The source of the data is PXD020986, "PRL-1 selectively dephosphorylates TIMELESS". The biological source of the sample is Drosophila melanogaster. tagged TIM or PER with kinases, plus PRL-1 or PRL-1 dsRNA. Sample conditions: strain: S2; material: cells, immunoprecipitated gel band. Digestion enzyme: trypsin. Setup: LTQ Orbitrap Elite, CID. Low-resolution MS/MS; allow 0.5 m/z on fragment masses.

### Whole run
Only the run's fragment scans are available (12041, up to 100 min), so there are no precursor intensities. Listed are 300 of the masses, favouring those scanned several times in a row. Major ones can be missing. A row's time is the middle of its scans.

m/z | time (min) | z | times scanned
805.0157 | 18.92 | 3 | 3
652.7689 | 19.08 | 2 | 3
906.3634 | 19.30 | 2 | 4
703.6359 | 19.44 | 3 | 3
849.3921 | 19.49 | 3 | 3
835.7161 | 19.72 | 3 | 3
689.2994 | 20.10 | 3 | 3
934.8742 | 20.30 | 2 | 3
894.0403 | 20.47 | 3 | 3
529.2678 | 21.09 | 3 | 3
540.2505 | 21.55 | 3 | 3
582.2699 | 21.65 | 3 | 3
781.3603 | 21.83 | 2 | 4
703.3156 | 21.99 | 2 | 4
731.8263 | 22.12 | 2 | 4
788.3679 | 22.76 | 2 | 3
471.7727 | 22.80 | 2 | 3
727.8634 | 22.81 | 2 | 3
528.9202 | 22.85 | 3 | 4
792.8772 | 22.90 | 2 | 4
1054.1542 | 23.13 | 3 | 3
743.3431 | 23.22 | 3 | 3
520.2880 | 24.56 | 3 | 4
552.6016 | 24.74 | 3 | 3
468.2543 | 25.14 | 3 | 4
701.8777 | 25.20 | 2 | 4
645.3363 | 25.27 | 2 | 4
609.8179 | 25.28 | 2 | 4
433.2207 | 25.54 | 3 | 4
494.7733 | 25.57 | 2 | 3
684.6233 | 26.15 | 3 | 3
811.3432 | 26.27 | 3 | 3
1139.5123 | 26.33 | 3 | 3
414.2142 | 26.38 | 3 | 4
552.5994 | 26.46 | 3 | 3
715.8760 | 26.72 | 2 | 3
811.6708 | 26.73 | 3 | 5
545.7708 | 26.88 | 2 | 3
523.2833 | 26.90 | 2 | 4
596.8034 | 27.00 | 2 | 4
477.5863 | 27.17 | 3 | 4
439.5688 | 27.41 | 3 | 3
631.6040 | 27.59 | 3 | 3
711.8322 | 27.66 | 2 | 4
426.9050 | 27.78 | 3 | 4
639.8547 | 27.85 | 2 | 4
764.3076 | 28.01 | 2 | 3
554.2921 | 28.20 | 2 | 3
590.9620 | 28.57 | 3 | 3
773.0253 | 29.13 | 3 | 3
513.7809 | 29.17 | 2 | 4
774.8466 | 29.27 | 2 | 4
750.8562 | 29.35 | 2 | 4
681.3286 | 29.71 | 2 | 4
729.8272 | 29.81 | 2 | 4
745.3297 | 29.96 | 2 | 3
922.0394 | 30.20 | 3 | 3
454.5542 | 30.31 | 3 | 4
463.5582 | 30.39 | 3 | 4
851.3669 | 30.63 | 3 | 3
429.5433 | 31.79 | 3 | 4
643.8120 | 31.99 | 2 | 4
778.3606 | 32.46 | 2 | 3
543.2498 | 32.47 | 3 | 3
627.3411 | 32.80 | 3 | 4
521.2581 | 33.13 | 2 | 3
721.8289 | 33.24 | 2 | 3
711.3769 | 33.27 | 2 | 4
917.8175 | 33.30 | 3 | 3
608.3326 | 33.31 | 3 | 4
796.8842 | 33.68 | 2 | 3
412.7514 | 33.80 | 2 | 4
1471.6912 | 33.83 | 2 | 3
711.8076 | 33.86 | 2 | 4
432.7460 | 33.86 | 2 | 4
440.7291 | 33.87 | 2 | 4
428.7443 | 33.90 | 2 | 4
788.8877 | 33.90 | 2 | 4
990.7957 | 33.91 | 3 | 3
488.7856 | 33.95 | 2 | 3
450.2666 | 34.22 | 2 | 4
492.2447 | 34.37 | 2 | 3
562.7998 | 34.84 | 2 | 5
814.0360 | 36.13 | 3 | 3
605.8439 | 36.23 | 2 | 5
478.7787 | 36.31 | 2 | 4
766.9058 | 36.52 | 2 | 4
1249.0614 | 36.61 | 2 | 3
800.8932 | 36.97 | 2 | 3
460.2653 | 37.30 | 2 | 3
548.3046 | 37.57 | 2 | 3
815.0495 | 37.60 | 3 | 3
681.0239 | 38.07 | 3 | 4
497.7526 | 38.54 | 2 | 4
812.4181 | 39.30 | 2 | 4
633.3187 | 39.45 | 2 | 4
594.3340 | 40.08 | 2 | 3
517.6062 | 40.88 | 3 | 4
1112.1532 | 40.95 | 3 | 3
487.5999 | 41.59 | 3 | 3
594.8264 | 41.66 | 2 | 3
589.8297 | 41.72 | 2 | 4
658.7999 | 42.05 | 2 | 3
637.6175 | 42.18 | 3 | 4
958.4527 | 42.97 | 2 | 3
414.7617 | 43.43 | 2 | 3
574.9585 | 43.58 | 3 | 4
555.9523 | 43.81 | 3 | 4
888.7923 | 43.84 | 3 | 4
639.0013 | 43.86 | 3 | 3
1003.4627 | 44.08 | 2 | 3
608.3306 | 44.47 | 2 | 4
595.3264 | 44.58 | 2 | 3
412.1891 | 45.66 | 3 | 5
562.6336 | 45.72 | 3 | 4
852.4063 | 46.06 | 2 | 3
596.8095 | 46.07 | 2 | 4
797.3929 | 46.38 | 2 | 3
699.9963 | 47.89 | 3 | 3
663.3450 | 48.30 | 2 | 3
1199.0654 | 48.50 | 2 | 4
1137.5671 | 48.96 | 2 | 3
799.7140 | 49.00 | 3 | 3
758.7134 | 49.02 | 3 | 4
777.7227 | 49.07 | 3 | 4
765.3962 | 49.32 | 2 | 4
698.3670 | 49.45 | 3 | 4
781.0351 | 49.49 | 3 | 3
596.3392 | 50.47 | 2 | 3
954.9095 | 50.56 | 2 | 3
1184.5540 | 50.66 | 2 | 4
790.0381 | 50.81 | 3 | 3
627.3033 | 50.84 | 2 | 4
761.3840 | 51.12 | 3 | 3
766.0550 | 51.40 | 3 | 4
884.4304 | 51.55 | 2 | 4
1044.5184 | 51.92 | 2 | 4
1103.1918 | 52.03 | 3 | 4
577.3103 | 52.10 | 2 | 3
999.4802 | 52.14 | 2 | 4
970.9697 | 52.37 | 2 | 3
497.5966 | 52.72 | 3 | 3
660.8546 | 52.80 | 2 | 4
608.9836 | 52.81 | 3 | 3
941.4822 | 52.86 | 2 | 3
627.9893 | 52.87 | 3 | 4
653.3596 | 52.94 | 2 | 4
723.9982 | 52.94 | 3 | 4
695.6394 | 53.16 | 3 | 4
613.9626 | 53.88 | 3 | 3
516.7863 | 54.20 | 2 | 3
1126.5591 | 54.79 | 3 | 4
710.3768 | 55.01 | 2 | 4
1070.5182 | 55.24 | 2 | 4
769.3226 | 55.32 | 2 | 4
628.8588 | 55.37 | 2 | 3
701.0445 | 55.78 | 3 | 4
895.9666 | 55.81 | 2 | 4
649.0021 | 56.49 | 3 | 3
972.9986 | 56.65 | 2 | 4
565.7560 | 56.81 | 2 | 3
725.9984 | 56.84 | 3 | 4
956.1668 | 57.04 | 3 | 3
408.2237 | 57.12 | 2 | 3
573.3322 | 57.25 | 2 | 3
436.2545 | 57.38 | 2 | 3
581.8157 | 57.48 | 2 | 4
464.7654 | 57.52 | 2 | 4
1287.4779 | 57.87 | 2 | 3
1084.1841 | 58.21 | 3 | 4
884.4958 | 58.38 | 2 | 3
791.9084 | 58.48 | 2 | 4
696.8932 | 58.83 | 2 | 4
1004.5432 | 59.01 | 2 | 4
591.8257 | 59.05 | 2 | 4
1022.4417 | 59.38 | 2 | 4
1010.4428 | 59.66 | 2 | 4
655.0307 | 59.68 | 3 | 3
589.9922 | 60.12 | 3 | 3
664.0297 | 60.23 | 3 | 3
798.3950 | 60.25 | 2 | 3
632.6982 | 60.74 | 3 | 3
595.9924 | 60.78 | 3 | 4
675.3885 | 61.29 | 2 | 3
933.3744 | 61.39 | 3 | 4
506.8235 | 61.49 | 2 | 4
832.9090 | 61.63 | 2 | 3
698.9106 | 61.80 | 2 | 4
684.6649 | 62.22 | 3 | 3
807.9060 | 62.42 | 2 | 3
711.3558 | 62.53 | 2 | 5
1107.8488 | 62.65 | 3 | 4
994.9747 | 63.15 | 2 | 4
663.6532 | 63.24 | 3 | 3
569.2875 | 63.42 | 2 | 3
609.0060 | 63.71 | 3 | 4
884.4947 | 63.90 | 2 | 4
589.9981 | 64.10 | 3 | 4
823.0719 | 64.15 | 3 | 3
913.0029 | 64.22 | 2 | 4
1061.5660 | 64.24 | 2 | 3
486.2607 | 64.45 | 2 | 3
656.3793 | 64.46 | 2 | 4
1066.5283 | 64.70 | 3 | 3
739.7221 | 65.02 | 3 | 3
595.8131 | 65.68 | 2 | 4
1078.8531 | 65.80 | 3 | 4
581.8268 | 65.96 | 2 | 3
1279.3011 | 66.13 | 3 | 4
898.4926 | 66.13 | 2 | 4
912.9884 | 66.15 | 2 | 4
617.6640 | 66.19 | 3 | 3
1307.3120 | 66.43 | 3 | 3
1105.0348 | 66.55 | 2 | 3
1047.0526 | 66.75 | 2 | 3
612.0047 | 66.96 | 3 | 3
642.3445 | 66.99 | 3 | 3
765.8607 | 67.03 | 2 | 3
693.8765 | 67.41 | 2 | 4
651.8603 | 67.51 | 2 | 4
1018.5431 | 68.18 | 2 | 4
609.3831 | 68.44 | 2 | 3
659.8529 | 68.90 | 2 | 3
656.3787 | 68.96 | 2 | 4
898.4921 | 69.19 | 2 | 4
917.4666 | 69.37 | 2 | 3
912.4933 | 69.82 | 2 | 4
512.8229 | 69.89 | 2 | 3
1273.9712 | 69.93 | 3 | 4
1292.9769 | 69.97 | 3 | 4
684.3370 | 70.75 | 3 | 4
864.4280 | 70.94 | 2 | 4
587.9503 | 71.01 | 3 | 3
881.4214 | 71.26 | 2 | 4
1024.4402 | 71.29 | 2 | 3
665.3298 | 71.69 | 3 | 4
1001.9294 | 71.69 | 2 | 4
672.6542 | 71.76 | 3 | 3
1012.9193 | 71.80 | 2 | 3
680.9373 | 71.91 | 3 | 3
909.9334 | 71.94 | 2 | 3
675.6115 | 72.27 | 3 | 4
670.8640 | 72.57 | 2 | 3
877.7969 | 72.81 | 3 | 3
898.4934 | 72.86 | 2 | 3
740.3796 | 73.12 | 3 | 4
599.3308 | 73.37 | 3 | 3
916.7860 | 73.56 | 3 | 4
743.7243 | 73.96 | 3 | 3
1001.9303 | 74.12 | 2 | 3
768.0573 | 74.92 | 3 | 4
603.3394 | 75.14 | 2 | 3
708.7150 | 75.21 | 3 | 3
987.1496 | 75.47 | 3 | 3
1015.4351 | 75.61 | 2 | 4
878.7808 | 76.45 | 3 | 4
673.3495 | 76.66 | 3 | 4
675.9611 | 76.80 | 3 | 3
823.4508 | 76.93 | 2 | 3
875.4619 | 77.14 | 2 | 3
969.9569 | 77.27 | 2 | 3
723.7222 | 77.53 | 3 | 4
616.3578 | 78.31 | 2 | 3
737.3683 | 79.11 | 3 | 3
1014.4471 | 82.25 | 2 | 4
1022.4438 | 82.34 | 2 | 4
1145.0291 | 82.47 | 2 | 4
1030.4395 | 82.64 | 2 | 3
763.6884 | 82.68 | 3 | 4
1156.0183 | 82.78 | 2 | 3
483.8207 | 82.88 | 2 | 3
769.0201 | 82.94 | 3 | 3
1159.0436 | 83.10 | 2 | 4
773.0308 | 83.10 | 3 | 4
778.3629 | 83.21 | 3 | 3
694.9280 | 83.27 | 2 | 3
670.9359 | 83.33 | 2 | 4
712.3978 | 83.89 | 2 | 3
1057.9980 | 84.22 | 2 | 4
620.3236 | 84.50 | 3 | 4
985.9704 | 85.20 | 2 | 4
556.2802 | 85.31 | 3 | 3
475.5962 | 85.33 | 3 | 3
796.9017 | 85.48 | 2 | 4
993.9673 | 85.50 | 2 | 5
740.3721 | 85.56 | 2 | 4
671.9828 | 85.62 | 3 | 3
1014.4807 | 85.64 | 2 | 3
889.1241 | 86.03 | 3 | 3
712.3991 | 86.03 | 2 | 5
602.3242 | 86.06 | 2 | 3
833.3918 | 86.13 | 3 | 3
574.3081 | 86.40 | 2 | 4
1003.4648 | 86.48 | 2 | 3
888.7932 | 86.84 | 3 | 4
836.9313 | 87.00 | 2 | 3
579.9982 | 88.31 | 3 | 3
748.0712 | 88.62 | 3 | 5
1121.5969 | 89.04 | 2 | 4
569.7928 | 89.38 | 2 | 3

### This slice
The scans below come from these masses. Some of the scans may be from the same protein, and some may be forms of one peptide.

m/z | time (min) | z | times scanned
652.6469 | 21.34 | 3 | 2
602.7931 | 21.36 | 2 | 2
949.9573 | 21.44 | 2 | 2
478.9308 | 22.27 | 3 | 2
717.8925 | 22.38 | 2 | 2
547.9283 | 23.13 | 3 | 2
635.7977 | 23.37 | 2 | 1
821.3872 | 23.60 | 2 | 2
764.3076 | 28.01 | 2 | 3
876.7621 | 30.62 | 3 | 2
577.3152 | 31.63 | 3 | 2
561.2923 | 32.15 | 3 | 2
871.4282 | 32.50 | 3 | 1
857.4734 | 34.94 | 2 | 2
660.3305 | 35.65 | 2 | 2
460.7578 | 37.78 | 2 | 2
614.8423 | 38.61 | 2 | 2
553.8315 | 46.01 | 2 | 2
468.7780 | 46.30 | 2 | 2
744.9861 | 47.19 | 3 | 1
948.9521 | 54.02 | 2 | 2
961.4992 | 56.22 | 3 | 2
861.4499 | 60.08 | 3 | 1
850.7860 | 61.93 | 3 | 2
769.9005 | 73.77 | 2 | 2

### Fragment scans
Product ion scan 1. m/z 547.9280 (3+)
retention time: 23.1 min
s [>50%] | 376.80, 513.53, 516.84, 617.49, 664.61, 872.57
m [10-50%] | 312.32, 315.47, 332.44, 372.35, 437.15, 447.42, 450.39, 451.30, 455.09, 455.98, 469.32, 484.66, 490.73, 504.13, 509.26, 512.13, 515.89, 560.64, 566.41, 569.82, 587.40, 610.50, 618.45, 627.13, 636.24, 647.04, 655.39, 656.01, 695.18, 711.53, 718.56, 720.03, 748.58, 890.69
Best match: KGEPGPEGD(cam)TGLDGQK
Estimated probability: 20%
Lower-ranked matches: KGEPGPEGDTGLD(cam)GQK, probability 15%; (cam)-KGEPGPEGDTGLDGQK, probability 15%; KGEPGPE(cam)GDTGLDGQK, probability 10%
The doubt is over which residue is modified.
Protein: Collagen alpha-1(IV) chain (Col4a1, P08120), if the peptide is right
What each peak is for the leading candidate:
315.47 → b3
332.44 → y3
376.80 → b8++
447.42 → y4
469.32 → b5
513.53 → b10++
560.64 → y5
566.41 → b6
587.40 → y11++
617.49 → y6
618.45 → y6 iso1
656.01 → b13++
664.61 → y13++
718.56 → y7
720.03 → y14-H2O++
748.58 → b15++
890.69 → y8

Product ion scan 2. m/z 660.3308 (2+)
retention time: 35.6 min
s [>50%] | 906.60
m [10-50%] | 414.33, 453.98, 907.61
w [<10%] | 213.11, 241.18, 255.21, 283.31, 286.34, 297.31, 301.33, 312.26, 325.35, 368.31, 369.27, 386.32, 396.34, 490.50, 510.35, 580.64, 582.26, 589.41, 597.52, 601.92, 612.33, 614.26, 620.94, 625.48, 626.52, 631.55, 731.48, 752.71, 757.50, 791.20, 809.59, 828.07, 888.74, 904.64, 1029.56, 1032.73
Best match: GDAGLPGYGIQGSK
Estimated probability: 99%
Protein: Collagen alpha-1(IV) chain (Col4a1, P08120)
What each peak is:
283.31 → b4-H2O
301.33 → b4
386.32 → a5
396.34 → b5-H2O
414.33 → b5
453.98 → y9++
510.35 → y10++
589.41 → y6
731.48 → b8
809.59 → y8
888.74 → y9-H2O
906.60 → y9
907.61 → y9 iso1
1029.56 → b11

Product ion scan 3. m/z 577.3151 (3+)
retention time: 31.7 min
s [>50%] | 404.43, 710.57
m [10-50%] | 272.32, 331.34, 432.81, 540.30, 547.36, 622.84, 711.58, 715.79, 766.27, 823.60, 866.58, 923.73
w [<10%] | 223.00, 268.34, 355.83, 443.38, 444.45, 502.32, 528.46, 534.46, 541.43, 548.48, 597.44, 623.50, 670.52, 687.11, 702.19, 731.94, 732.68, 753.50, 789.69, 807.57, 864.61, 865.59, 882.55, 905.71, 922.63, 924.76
Best match: AGATGKPGLLGPP(ox)GPPGGGR
Estimated probability: 90%
Protein: Collagen alpha-1(IV) chain (Col4a1, P08120)
What each peak is:
272.32 → y3-NH3
355.83 → y8++
404.43 → y9++
432.81 → y10++
443.38 → y5
540.30 → y6
541.43 → y6 iso1
597.44 → y7
622.84 → y14++
687.11 → y15++
710.57 → y8
711.58 → y8 iso1
715.79 → y16++
753.50 → b9
766.27 → y17++
807.57 → y9
864.61 → y10
866.58 → b10
905.71 → b11-H2O
923.73 → b11
924.76 → b11 iso1

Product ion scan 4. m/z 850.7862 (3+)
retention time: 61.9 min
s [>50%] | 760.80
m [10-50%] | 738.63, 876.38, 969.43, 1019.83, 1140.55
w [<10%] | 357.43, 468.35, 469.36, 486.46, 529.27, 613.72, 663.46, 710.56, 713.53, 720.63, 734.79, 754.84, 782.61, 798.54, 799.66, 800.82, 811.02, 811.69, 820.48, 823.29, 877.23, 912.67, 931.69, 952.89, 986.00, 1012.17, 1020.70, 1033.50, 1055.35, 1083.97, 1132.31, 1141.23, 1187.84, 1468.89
Best match: TGLP(ox)GATGEPGKPALC(cam)DLSLIEPLK
Estimated probability: 70%
Protein: Collagen alpha-1(IV) chain (Col4a1, P08120), if the peptide is right
What each peak is:
357.43 → y3
469.36 → y4-NH3
486.46 → y4
760.80 → y22+++
798.54 → y23+++
811.02 → b17-H2O++
876.38 → y16++ or b18++
912.67 → y8
969.43 → y18++
1019.83 → y19++
1055.35 → y20++
1083.97 → y21++
1140.55 → y22++
1187.84 → y10
1468.89 → y13

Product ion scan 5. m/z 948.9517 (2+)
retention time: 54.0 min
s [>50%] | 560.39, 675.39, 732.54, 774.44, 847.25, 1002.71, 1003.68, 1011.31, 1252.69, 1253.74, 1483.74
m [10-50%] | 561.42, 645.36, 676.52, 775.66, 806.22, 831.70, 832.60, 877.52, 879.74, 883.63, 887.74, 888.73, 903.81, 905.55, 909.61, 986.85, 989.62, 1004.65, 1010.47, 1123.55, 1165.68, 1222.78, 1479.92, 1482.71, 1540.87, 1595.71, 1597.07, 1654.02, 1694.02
Best match: (cam)-FPIDDSYDIVDSAGVAR
Estimated probability: 75%
Protein: Collagen alpha-1(IV) chain (Col4a1, P08120), if the peptide is right
What each peak is:
560.39 → y6
561.42 → y6 iso1
645.36 → b5
675.39 → y7
676.52 → y7 iso1
732.54 → b6
774.44 → y8
847.25 → y16++
877.52 → b7-H2O
887.74 → y9
1002.71 → y10
1010.47 → b8
1123.55 → b9
1165.68 → y11
1222.78 → b10
1252.69 → y12
1253.74 → y12 iso1
1482.71 → y14
1595.71 → y15

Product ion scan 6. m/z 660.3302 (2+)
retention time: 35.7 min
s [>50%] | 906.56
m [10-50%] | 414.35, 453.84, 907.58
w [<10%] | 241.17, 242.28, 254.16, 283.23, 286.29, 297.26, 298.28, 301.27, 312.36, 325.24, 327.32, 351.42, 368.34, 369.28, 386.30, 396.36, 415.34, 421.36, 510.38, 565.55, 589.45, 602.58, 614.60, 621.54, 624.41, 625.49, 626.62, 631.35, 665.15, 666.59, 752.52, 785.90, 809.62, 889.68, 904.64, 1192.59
Same precursor as scan 2 and at about the same time. Recurring here: that scan's b4, b5, y6, y8, y9, y9++ and y10++.
Best match: GDAGLPGYGIQGSK
Estimated probability: 90%
Protein: Collagen alpha-1(IV) chain (Col4a1, P08120)
What each peak is:
283.23 → b4-H2O
301.27 → b4
386.30 → a5
414.35 → b5
415.34 → b5 iso1
453.84 → y9++
510.38 → y10++
589.45 → y6
809.62 → y8
906.56 → y9
907.58 → y9 iso1

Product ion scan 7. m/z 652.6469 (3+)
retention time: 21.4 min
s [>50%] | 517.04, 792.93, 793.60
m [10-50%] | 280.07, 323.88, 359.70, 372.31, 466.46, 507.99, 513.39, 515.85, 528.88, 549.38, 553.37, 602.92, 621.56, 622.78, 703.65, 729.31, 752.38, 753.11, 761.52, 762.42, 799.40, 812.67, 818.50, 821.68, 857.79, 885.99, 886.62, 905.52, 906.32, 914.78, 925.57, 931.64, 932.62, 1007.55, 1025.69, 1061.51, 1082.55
Best match: KGE(cam)PGPEGDTGLDGQKGEK
Estimated probability: 35%
Lower-ranked matches: (cam)-KGEPGPEGDTGLDGQKGEK, probability 15%; K(cam)GEPGPEGDTGLDGQKGEK, probability 10%; KGEPGPE(cam)GDTGLDGQKGEK, probability 5%
The doubt is over which residue is modified.
Protein: Collagen alpha-1(IV) chain (Col4a1, P08120), if the peptide is right
What each peak is for the leading candidate:
323.88 → y6++
372.31 → b3
466.46 → y9++
513.39 → b10++
517.04 → y10++
602.92 → y12++
752.38 → b7
761.52 → y7
762.42 → y7 iso1
792.93 → y16++
812.67 → b16++
885.99 → y17++
905.52 → b18++ or y18-H2O++
914.78 → y18++
931.64 → y9
932.62 → y9 iso1
1007.55 → b10-H2O
1025.69 → b10
1082.55 → b11

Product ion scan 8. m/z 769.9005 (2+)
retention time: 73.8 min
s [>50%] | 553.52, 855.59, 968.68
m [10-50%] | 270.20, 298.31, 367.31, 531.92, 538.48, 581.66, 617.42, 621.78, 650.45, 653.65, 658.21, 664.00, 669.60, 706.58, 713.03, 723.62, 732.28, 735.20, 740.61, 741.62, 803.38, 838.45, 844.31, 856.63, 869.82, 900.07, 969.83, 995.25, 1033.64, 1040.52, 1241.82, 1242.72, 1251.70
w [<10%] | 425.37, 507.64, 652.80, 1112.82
Best match: unknown

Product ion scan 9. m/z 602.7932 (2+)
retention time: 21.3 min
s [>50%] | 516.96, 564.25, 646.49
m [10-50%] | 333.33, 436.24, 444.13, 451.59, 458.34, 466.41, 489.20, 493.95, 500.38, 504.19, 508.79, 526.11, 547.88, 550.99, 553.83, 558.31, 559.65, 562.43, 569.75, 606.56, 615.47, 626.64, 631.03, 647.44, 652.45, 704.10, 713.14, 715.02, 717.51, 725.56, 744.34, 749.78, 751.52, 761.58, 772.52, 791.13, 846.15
Best match: GDTGLDGQKGEK
Estimated probability: 98%
Protein: Collagen alpha-1(IV) chain (Col4a1, P08120)
What each peak is:
333.33 → y3
444.13 → b5
466.41 → y9++
516.96 → y10++
646.49 → y6
647.44 → y6 iso1
744.34 → b8
761.58 → y7

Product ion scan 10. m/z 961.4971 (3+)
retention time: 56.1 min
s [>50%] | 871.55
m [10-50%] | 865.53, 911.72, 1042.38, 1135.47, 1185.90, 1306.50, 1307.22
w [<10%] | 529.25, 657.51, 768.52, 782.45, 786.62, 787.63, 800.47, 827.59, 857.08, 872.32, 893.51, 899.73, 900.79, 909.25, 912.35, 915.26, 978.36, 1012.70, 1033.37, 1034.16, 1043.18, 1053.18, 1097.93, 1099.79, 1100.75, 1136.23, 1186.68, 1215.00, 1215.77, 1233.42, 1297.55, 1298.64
Best match: TGLP(ox)GATGEP(ox)GKP(ox)ALC(cam)DLSLIEPLKGDK
Estimated probability: 35%
Protein: Collagen alpha-1(IV) chain (Col4a1, P08120), if the peptide is right
What each peak is:
657.51 → y6
768.52 → y7-H2O
782.45 → b9-H2O
786.62 → y7
787.63 → y7 iso1
800.47 → b9
871.55 → y25+++
899.73 → y8
900.79 → y8 iso1
909.25 → y26+++
1012.70 → y9
1042.38 → y19++
1099.79 → y10
1100.75 → y10 iso1
1135.47 → y21++
1185.90 → y22++
1306.50 → y25++

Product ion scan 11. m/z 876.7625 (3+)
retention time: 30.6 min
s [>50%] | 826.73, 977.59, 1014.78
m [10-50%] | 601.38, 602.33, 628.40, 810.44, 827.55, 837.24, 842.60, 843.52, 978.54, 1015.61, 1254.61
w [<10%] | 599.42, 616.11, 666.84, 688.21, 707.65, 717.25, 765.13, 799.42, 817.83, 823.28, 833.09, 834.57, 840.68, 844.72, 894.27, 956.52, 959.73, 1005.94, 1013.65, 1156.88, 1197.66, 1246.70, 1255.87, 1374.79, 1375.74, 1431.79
Best match: GSP(ox)GLHGQAGVP(ox)GVQGP(ox)AGNP(ox)GAP(ox)GINGK
Estimated probability: 35%
Protein: Collagen alpha-1(IV) chain (Col4a1, P08120), if the peptide is right
What each peak is:
599.42 → y13++
601.38 → y6
602.33 → y6 iso1
688.21 → b15++
799.42 → b18-H2O++
826.73 → y18++
837.24 → b19++
842.60 → y9
843.52 → y9 iso1
894.27 → b20++
956.52 → y10
977.59 → b11
978.54 → b11 iso1
1005.94 → b23-H2O++ or b23-NH3++
1013.65 → y11
1014.78 → b23++
1197.66 → y13
1246.70 → b14
1254.61 → y14
1374.79 → b15
1375.74 → b15 iso1
1431.79 → b16

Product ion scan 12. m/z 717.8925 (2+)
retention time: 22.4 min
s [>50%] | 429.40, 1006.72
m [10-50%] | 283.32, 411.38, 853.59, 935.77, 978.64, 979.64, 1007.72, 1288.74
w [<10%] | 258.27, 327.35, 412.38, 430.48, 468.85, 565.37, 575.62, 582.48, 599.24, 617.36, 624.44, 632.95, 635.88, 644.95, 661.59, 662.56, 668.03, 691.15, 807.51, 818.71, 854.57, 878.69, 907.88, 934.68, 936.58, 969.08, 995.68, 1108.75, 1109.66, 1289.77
Best match: LGRPGTPGAAGAPGQK
Estimated probability: 99%
Protein: Collagen alpha-1(IV) chain (Col4a1, P08120)
What each peak is:
258.27 → y2-NH3
327.35 → b3
411.38 → y4-H2O
429.40 → y4
430.48 → y4 iso1
565.37 → b6-NH3
582.48 → b6
632.95 → y14++
644.95 → b15++
807.51 → b9
853.59 → y10
854.57 → y10 iso1
878.69 → b10
935.77 → b11
978.64 → a12
1006.72 → b12
1007.72 → b12 iso1
1108.75 → y13
1288.74 → b15
1289.77 → b15 iso1

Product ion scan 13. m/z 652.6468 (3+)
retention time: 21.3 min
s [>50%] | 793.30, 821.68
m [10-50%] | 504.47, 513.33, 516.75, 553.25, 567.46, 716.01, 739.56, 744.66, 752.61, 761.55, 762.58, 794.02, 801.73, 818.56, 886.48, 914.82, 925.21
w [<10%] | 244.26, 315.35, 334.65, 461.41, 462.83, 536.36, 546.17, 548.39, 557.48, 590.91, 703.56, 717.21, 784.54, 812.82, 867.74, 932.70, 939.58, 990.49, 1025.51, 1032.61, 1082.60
Best match: KGE(cam)PGPEGDTGLDGQKGEK
Estimated probability: 25%
Lower-ranked matches: KGEPGPE(cam)GDTGLDGQKGEK, probability 15%; KGEPGPEGD(cam)TGLDGQKGEK, probability 10%; (cam)-KGEPGPEGDTGLDGQKGEK, probability 10%
The doubt is over which residue is modified.
Protein: Collagen alpha-1(IV) chain (Col4a1, P08120), if the peptide is right
What each peak is for the leading candidate:
315.35 → y3-H2O
461.41 → y4
462.83 → b9++
504.47 → b10-H2O++
513.33 → b10++
516.75 → y10++
716.01 → y14++
739.56 → b15-H2O++
744.66 → y15++
752.61 → b7
761.55 → y7
762.58 → y7 iso1
793.30 → y16++
812.82 → b16++
914.82 → y18++
1025.51 → b10
1032.61 → y10
1082.60 → b11

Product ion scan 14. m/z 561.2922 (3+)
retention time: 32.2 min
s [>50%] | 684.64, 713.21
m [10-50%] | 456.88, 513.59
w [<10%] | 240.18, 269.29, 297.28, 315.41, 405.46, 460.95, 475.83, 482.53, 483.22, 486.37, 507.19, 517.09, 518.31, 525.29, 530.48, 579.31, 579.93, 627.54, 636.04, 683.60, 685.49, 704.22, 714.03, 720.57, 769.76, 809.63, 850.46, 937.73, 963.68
Best match: GSIGPIGHPGPPGPEGQK
Estimated probability: 99%
Protein: Collagen alpha-1(IV) chain (Col4a1, P08120)
What each peak is:
240.18 → b3-H2O
405.46 → y8++
456.88 → y14+++
475.83 → y15+++
482.53 → y10++
513.59 → y16+++
579.31 → y12++
636.04 → y13++
684.64 → y14++
704.22 → y15-H2O++
713.21 → y15++
769.76 → y16++
963.68 → y10

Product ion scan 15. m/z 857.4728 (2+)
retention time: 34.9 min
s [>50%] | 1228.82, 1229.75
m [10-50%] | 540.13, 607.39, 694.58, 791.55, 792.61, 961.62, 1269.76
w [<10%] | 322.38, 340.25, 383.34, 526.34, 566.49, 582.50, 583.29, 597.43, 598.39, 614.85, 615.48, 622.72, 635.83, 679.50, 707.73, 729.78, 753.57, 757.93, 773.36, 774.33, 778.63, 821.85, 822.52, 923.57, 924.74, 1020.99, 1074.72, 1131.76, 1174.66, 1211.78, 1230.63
Against scan 3, the neutral mass is about 15.99 Da lighter. The peaks in common include that scan's b9, b11 and y7. Shifted by that mass, divided by the ion's charge: scan 3's y8 to 694.58, y9 to 791.55, y14++ to 614.85, y16++ to 707.73, y17++ to 757.93.
Best match: AGATGKPGLLGPPGPPGGGR
Estimated probability: 99%
Protein: Collagen alpha-1(IV) chain (Col4a1, P08120)
What each peak is:
340.25 → b5-H2O
597.43 → y7
614.85 → y14++
694.58 → y8
707.73 → y16++
753.57 → b9
757.93 → y17++
791.55 → y9
792.61 → y9 iso1
923.57 → b11
961.62 → y11
1074.72 → y12
1131.76 → y13
1174.66 → b14
1211.78 → y14-NH3
1228.82 → y14
1229.75 → y14 iso1

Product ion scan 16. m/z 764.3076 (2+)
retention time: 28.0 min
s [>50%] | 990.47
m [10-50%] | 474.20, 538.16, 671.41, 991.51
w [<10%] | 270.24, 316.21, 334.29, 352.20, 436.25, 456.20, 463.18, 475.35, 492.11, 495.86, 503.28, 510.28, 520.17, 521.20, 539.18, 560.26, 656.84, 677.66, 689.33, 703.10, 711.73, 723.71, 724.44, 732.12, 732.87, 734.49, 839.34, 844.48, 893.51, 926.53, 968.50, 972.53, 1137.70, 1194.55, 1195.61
Best match: GEM(ox)GFPGM(ox)EGPSGDK
Estimated probability: 99%
Protein: Collagen alpha-1(IV) chain (Col4a1, P08120)
What each peak is:
316.21 → b3-H2O
495.86 → y10++
503.28 → y5
510.28 → a5
520.17 → b5-H2O
538.16 → b5
539.18 → b5 iso1
560.26 → y6
671.41 → y13++ or y7-H2O
689.33 → y7
839.34 → b8
893.51 → y9
968.50 → b9
972.53 → y10-H2O
990.47 → y10
991.51 → y10 iso1
1194.55 → y12
1195.61 → y12 iso1

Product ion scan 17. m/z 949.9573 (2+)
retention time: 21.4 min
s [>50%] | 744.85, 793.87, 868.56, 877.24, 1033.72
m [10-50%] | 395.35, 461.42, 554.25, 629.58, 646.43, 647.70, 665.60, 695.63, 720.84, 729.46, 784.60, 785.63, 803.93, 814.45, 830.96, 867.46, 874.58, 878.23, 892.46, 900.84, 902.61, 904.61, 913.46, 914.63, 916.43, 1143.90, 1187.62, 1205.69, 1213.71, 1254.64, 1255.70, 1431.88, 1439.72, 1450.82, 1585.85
Best match: KGEPGPEGDTGLDGQKGEK
Estimated probability: 90%
Protein: Collagen alpha-1(IV) chain (Col4a1, P08120)
What each peak is:
395.35 → b4-NH3
461.42 → y4
646.43 → y6
695.63 → b7
744.85 → y15++
867.46 → b9
874.58 → y8
877.24 → b18++ or y18-H2O++
913.46 → y9-H2O
1187.62 → y12-NH3

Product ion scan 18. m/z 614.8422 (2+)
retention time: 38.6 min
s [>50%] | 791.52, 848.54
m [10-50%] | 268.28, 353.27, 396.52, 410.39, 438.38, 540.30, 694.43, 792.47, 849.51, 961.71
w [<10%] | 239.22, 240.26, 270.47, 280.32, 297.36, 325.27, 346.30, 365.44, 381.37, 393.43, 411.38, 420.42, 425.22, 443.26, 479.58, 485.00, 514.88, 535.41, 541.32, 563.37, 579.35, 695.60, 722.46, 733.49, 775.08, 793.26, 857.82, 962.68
Relative to scan 15, this peptide measures about 485.26 Da lighter. Shared peaks include scan 15's y8, y9 and y11. Moved by the same mass: scan 15's b9 to 268.28 (b3 here), b11 to 438.38 (b5 here).
Best match: PGLLGPPGPPGGGR
Estimated probability: 99%
Protein: Collagen alpha-1(IV) chain (Col4a1, P08120)
What each peak is:
240.26 → a3
268.28 → b3
346.30 → y4
353.27 → a4
381.37 → b4
396.52 → y9++
410.39 → a5
420.42 → b5-H2O
438.38 → b5
443.26 → y5
535.41 → b6
540.30 → y6
541.32 → y6 iso1
579.35 → y7-H2O
694.43 → y8
695.60 → y8 iso1
791.52 → y9
792.47 → y9 iso1
848.54 → y10
849.51 → y10 iso1
961.71 → y11
962.68 → y11 iso1

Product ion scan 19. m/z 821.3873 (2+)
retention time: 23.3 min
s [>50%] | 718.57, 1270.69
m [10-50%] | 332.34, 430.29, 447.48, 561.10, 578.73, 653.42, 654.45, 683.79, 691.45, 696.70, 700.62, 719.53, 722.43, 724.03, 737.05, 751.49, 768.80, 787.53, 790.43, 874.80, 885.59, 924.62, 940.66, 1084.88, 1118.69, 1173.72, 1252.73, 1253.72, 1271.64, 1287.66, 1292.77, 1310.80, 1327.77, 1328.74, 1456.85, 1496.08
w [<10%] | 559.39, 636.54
Best match: (cam)-KGEPGPEGDTGLDGQK
Estimated probability: 30%
Lower-ranked matches: K(cam)GEPGPEGDTGLDGQK, probability 20%; KGE(cam)PGPEGDTGLDGQK, probability 20%
The doubt is over which residue is modified.
Protein: Collagen alpha-1(IV) chain (Col4a1, P08120), if the peptide is right
What each peak is for the leading candidate:
332.34 → y3
430.29 → y4-NH3
447.48 → y4
691.45 → y14-H2O++
700.62 → y14++ or y7-H2O
718.57 → y7
924.62 → b9
1173.72 → y12
1252.73 → y13-H2O
1253.72 → y13-NH3
1270.69 → y13
1271.64 → y13 iso1
1292.77 → b13-H2O
1310.80 → b13
1456.85 → y15

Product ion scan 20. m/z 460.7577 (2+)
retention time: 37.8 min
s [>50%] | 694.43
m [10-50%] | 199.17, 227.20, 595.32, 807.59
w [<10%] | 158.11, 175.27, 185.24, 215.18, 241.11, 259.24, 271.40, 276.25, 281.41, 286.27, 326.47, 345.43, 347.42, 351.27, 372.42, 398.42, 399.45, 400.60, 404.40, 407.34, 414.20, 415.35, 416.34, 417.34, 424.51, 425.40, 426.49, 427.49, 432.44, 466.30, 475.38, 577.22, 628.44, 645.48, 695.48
Best match: (ac)-ALVYGVEK
Estimated probability: 99%
Protein: Mitochondrial 2-oxoglutarate/malate carrier protein (CG18418-RA, H1UUE4)
What each peak is:
199.17 → a2
227.20 → b2
259.24 → y2-NH3
276.25 → y2
326.47 → b3
404.40 → y7++
415.35 → y4-NH3
432.44 → y4
595.32 → y5
645.48 → b6
694.43 → y6
695.48 → y6 iso1
807.59 → y7

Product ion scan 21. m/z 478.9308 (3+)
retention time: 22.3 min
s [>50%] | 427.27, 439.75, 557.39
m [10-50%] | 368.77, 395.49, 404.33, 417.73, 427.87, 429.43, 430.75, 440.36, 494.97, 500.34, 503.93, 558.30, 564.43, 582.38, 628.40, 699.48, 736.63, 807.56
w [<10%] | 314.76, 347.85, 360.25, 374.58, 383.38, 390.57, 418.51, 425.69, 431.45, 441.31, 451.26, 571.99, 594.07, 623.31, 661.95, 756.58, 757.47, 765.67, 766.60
Same neutral mass as scan 12, in a different charge state and at about the same time. Shared peaks include scan 12's b6, b9 and y4.
Best match: LGRPGTPGAAGAPGQK
Estimated probability: 90%
Protein: Collagen alpha-1(IV) chain (Col4a1, P08120)
What each peak is:
314.76 → y7++
368.77 → b8++
395.49 → b9-H2O++
404.33 → b9++
427.27 → y10++
429.43 → y4
439.75 → b10++
494.97 → b12-H2O++
500.34 → y5
503.93 → b12++
557.39 → y6
558.30 → y6 iso1
564.43 → b6-H2O
571.99 → b14-H2O++
582.38 → b6
628.40 → y7
699.48 → y8
736.63 → b8
756.58 → y9
807.56 → b9

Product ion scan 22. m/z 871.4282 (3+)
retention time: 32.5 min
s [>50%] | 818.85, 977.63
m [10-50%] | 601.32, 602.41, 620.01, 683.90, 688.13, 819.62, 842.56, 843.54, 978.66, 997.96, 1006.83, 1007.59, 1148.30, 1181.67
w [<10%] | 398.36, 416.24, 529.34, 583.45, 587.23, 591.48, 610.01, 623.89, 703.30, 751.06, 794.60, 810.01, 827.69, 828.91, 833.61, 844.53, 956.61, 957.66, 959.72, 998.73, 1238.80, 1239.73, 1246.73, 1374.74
Best match: GSP(ox)GLHGQAGVP(ox)GVQGPAGNP(ox)GAP(ox)GINGK
Estimated probability: 35%
Protein: Collagen alpha-1(IV) chain (Col4a1, P08120), if the peptide is right
What each peak is:
583.45 → y6-H2O
591.48 → y13++
601.32 → y6
602.41 → y6 iso1
620.01 → y14++
623.89 → b14++
683.90 → y15++
688.13 → b15++
818.85 → y18++
842.56 → y9
843.54 → y9 iso1
956.61 → y10
977.63 → b11
978.66 → b11 iso1
997.96 → b23-H2O++ or b23-NH3++
1006.83 → b23++
1148.30 → b26++
1181.67 → y13
1238.80 → y14
1246.73 → b14
1374.74 → b15

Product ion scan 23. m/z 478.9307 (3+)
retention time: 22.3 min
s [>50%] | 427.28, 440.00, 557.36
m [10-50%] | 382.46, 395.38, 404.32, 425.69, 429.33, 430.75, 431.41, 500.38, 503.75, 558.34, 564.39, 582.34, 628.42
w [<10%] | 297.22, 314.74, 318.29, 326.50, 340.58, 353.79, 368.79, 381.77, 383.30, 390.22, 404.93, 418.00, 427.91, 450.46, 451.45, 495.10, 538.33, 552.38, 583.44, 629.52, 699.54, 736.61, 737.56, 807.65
Same neutral mass as scan 12, in a different charge state and at about the same time. The peaks in common include that scan's b6, b9 and y4.
Best match: LGRPGTPGAAGAPGQK
Estimated probability: 99%
Protein: Collagen alpha-1(IV) chain (Col4a1, P08120)
What each peak is:
314.74 → y7++
368.79 → b8++
395.38 → b9-H2O++
404.32 → b9++
427.28 → y10++
429.33 → y4
440.00 → b10++
500.38 → y5
503.75 → b12++
552.38 → b13++
557.36 → y6
558.34 → y6 iso1
564.39 → b6-H2O
582.34 → b6
583.44 → b6 iso1
628.42 → y7
629.52 → y7 iso1
699.54 → y8
736.61 → b8
807.65 → b9

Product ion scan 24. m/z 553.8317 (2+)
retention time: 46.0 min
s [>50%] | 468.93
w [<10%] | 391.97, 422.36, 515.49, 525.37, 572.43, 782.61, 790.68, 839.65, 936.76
Best match: GLPGPLGPTGLK
Estimated probability: 99%
Protein: Collagen alpha-1(IV) chain (Col4a1, P08120)
What each peak is:
391.97 → y8++
422.36 → b5
468.93 → y10++
515.49 → y5
572.43 → y6
782.61 → y8
790.68 → b9
839.65 → y9
936.76 → y10

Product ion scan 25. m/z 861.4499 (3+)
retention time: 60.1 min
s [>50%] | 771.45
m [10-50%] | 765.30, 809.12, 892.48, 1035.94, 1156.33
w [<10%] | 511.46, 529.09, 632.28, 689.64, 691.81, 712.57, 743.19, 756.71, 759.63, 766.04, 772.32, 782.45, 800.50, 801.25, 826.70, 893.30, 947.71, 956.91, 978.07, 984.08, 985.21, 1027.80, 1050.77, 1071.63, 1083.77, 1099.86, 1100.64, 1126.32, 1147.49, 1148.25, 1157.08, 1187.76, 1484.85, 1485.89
Best match: TGLP(ox)GATGEP(ox)GKP(ox)ALC(cam)DLSLIEPLK
Estimated probability: 35%
Protein: Collagen alpha-1(IV) chain (Col4a1, P08120), if the peptide is right
What each peak is:
712.57 → y6
743.19 → y13++
765.30 → y22-H2O+++
771.45 → y22+++
800.50 → b9
809.12 → y23+++
892.48 → b18++ or y16++
956.91 → y17++
985.21 → y18++
1035.94 → y19++
1099.86 → y21++
1156.33 → y22++
1187.76 → y10
1484.85 → y13
1485.89 → y13 iso1

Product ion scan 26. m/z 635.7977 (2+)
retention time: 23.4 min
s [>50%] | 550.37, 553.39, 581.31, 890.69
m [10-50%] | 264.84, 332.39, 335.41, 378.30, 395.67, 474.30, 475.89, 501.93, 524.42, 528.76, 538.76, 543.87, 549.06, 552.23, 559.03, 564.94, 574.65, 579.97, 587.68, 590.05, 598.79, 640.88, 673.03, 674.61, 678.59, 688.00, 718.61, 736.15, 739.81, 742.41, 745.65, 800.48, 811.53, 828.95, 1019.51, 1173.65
Best match: PGPEGDTGLDGQK
Estimated probability: 99%
Protein: Collagen alpha-1(IV) chain (Col4a1, P08120)
What each peak is:
332.39 → y3
553.39 → b6
559.03 → y11++
587.68 → y12++
718.61 → y7
890.69 → y9
1019.51 → y10
1173.65 → y12

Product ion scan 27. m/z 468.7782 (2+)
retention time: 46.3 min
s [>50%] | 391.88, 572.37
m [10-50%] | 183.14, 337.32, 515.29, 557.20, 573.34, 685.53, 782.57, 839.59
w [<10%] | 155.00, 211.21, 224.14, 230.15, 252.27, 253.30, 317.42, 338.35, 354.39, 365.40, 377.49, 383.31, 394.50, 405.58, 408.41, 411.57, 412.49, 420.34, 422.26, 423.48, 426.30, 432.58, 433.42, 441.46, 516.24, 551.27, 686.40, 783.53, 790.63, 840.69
Against scan 24, this peptide measures about 170.11 Da lighter. Shared peaks include scan 24's y5, y6, y8, y8++ and y9. Shifted by that mass: scan 24's b5 to 252.27 (b3 here).
Best match: PGPLGPTGLK
Estimated probability: 99%
Protein: Collagen alpha-1(IV) chain (Col4a1, P08120)
What each peak is:
155.00 → b2
224.14 → a3
252.27 → b3
317.42 → y3
337.32 → a4
365.40 → b4
391.88 → y8++
420.34 → y9++
422.26 → b5
515.29 → y5
516.24 → y5 iso1
572.37 → y6
573.34 → y6 iso1
685.53 → y7
686.40 → y7 iso1
782.57 → y8
783.53 → y8 iso1
790.63 → b9
839.59 → y9
840.69 → y9 iso1

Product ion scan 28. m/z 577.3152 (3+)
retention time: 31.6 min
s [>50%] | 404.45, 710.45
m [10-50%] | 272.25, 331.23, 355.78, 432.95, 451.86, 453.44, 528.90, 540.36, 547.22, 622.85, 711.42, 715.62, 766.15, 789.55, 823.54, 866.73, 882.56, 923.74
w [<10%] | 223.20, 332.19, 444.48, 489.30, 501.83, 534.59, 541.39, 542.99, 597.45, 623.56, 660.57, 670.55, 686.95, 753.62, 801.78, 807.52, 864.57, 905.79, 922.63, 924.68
Same precursor as scan 3 and at about the same time. Shared peaks include that scan's y9, y9++, y10, y10++, y14++, y15++, y16++ and y17++.
Best match: AGATGKPGLLGPP(ox)GPPGGGR
Estimated probability: 85%
Protein: Collagen alpha-1(IV) chain (Col4a1, P08120)
What each peak is:
272.25 → y3-NH3
355.78 → y8++
404.45 → y9++
432.95 → y10++
453.44 → b11-H2O++
489.30 → y11++
540.36 → y6
541.39 → y6 iso1
597.45 → y7
622.85 → y14++
686.95 → y15++
710.45 → y8
711.42 → y8 iso1
715.62 → y16++
753.62 → b9
766.15 → y17++
789.55 → y9-H2O
801.78 → y18++
807.52 → y9
864.57 → y10
866.73 → b10
923.74 → b11
924.68 → b11 iso1

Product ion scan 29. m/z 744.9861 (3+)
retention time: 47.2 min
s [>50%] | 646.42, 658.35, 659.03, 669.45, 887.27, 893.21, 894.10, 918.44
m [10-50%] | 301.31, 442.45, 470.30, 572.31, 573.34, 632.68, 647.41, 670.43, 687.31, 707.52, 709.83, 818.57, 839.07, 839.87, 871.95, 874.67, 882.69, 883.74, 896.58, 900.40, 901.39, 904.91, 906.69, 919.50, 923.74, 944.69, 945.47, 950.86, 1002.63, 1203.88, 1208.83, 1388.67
Best match: DGC(cam)DGQDGIP(ox)GLEGLSGM(ox)P(ox)GPR
Estimated probability: 35%
Protein: Collagen alpha-1(IV) chain (Col4a1, P08120), if the peptide is right
What each peak is:
442.45 → y4
572.31 → y5-NH3
646.42 → y6
647.41 → y6 iso1
658.35 → y13++
887.27 → b18-H2O++
893.21 → y18++
896.58 → b18++
900.40 → b9-H2O
901.39 → b9-NH3
918.44 → b9
919.50 → b9 iso1
950.86 → y19++

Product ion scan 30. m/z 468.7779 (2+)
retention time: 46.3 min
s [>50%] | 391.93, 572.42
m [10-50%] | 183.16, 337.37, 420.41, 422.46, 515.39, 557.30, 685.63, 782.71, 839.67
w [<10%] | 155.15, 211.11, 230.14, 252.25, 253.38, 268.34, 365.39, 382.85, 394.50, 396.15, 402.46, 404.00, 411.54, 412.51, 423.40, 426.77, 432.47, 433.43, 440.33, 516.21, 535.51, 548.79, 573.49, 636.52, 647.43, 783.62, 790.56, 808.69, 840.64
Same precursor as scan 27 and at about the same time. The peaks in common include scan 27's b9, y5, y6, y7, y8, y8++, y9 and y9++.
Best match: PGPLGPTGLK
Estimated probability: 99%
Protein: Collagen alpha-1(IV) chain (Col4a1, P08120)
What each peak is:
155.15 → b2
252.25 → b3
337.37 → a4
365.39 → b4
391.93 → y8++
420.41 → y9++
422.46 → b5
423.40 → b5 iso1
515.39 → y5
516.21 → y5 iso1
572.42 → y6
573.49 → y6 iso1
685.63 → y7
782.71 → y8
783.62 → y8 iso1
790.56 → b9
839.67 → y9
840.64 → y9 iso1

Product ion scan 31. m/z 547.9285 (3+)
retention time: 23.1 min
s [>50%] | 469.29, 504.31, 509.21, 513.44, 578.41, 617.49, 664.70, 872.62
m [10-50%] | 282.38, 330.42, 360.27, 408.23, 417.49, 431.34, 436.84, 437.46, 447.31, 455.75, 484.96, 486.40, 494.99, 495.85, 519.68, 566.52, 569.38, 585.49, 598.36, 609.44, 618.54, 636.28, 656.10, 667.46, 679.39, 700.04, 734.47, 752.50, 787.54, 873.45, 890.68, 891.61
Best match: KGEPGPEGDTGLD(cam)GQK
Estimated probability: 25%
Lower-ranked matches: KGEPGPEGD(cam)TGLDGQK, probability 15%; KGEPGPE(cam)GDTGLDGQK, probability 15%; (cam)-KGEPGPEGDTGLDGQK, probability 5%
The doubt is over which residue is modified.
Protein: Collagen alpha-1(IV) chain (Col4a1, P08120), if the peptide is right
What each peak is for the leading candidate:
436.84 → y8-H2O++
469.29 → b5
484.96 → b10++
486.40 → y4-H2O
504.31 → y4
513.44 → b11++
566.52 → b6
617.49 → y5
618.54 → y5 iso1
656.10 → b13++
664.70 → y13++
667.46 → a7
734.47 → b8-H2O
752.50 → b8
890.68 → y8

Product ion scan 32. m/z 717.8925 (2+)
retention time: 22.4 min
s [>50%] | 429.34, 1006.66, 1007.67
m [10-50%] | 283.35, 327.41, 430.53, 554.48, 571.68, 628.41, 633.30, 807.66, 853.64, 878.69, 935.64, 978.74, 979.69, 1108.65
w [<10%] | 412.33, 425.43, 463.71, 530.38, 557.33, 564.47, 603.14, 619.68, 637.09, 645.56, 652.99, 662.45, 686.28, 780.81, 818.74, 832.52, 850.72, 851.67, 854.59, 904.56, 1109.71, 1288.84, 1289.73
Same precursor as scan 12 and at about the same time. The peaks in common include that scan's b10, b11, b12, b15, y4, y10, y13 and y14++.
Best match: LGRPGTPGAAGAPGQK
Estimated probability: 99%
Protein: Collagen alpha-1(IV) chain (Col4a1, P08120)
What each peak is:
327.41 → b3
412.33 → y4-NH3
429.34 → y4
430.53 → y4 iso1
554.48 → a6
557.33 → y6
564.47 → b6-H2O
628.41 → y7
633.30 → y14++
662.45 → b7-NH3
807.66 → b9
850.72 → a10
853.64 → y10
854.59 → y10 iso1
878.69 → b10
935.64 → b11
1006.66 → b12
1007.67 → b12 iso1
1108.65 → y13
1109.71 → y13 iso1
1288.84 → b15
1289.73 → b15 iso1

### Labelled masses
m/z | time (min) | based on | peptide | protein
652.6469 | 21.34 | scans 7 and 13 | KGE(cam)PGPEGDTGLDGQKGEK (only a guess) | Col4a1, if the peptide is right
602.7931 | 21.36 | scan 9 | GDTGLDGQKGEK | Col4a1
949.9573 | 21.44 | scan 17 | KGEPGPEGDTGLDGQKGEK | Col4a1
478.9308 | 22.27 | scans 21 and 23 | LGRPGTPGAAGAPGQK | Col4a1
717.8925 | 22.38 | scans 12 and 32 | LGRPGTPGAAGAPGQK | Col4a1
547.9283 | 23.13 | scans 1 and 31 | KGEPGPEGDTGLD(cam)GQK (only a guess) | Col4a1, if the peptide is right
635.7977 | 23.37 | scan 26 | PGPEGDTGLDGQK | Col4a1
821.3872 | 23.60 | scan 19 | (cam)-KGEPGPEGDTGLDGQK (only a guess) | Col4a1, if the peptide is right
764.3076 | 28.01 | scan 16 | GEM(ox)GFPGM(ox)EGPSGDK | Col4a1
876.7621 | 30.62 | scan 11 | GSP(ox)GLHGQAGVP(ox)GVQGP(ox)AGNP(ox)GAP(ox)GINGK (only a guess) | Col4a1, if the peptide is right
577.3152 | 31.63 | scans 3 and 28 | AGATGKPGLLGPP(ox)GPPGGGR | Col4a1
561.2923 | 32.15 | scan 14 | GSIGPIGHPGPPGPEGQK | Col4a1
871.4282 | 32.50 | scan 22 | GSP(ox)GLHGQAGVP(ox)GVQGPAGNP(ox)GAP(ox)GINGK (only a guess) | Col4a1, if the peptide is right
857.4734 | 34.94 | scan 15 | AGATGKPGLLGPPGPPGGGR | Col4a1
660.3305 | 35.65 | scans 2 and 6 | GDAGLPGYGIQGSK | Col4a1
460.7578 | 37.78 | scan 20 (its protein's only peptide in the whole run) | (ac)-ALVYGVEK | Mitochondrial 2-oxoglutarate/malate carrier protein (H1UUE4) (rests on one peptide)
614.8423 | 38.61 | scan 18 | PGLLGPPGPPGGGR | Col4a1
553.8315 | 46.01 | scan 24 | GLPGPLGPTGLK | Col4a1
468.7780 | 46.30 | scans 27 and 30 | PGPLGPTGLK | Col4a1
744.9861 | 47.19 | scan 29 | DGC(cam)DGQDGIP(ox)GLEGLSGM(ox)P(ox)GPR (only a guess) | Col4a1, if the peptide is right
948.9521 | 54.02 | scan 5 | (cam)-FPIDDSYDIVDSAGVAR (uncertain) | Col4a1, if the peptide is right
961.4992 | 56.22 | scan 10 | TGLP(ox)GATGEP(ox)GKP(ox)ALC(cam)DLSLIEPLKGDK (only a guess) | Col4a1, if the peptide is right
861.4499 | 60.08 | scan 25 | TGLP(ox)GATGEP(ox)GKP(ox)ALC(cam)DLSLIEPLK (only a guess) | Col4a1, if the peptide is right
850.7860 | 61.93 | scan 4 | TGLP(ox)GATGEPGKPALC(cam)DLSLIEPLK (uncertain) | Col4a1, if the peptide is right
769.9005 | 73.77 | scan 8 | unknown | -

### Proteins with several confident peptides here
- Scans 2, 3, 6, 9, 12, 14, 15, 16, 17, 18, 21, 23, 24, 26, 27, 28, 30 and 32: 11 peptides of Collagen alpha-1(IV) chain (Col4a1, P08120). These scans cover residues 92-118, 312-330, 378-397, 467-498 and 530-545 of its 1779 residues. Scans 1, 4, 5, 7, 10, 11, 13, 19, 22, 25, 29 and 31 may belong here too.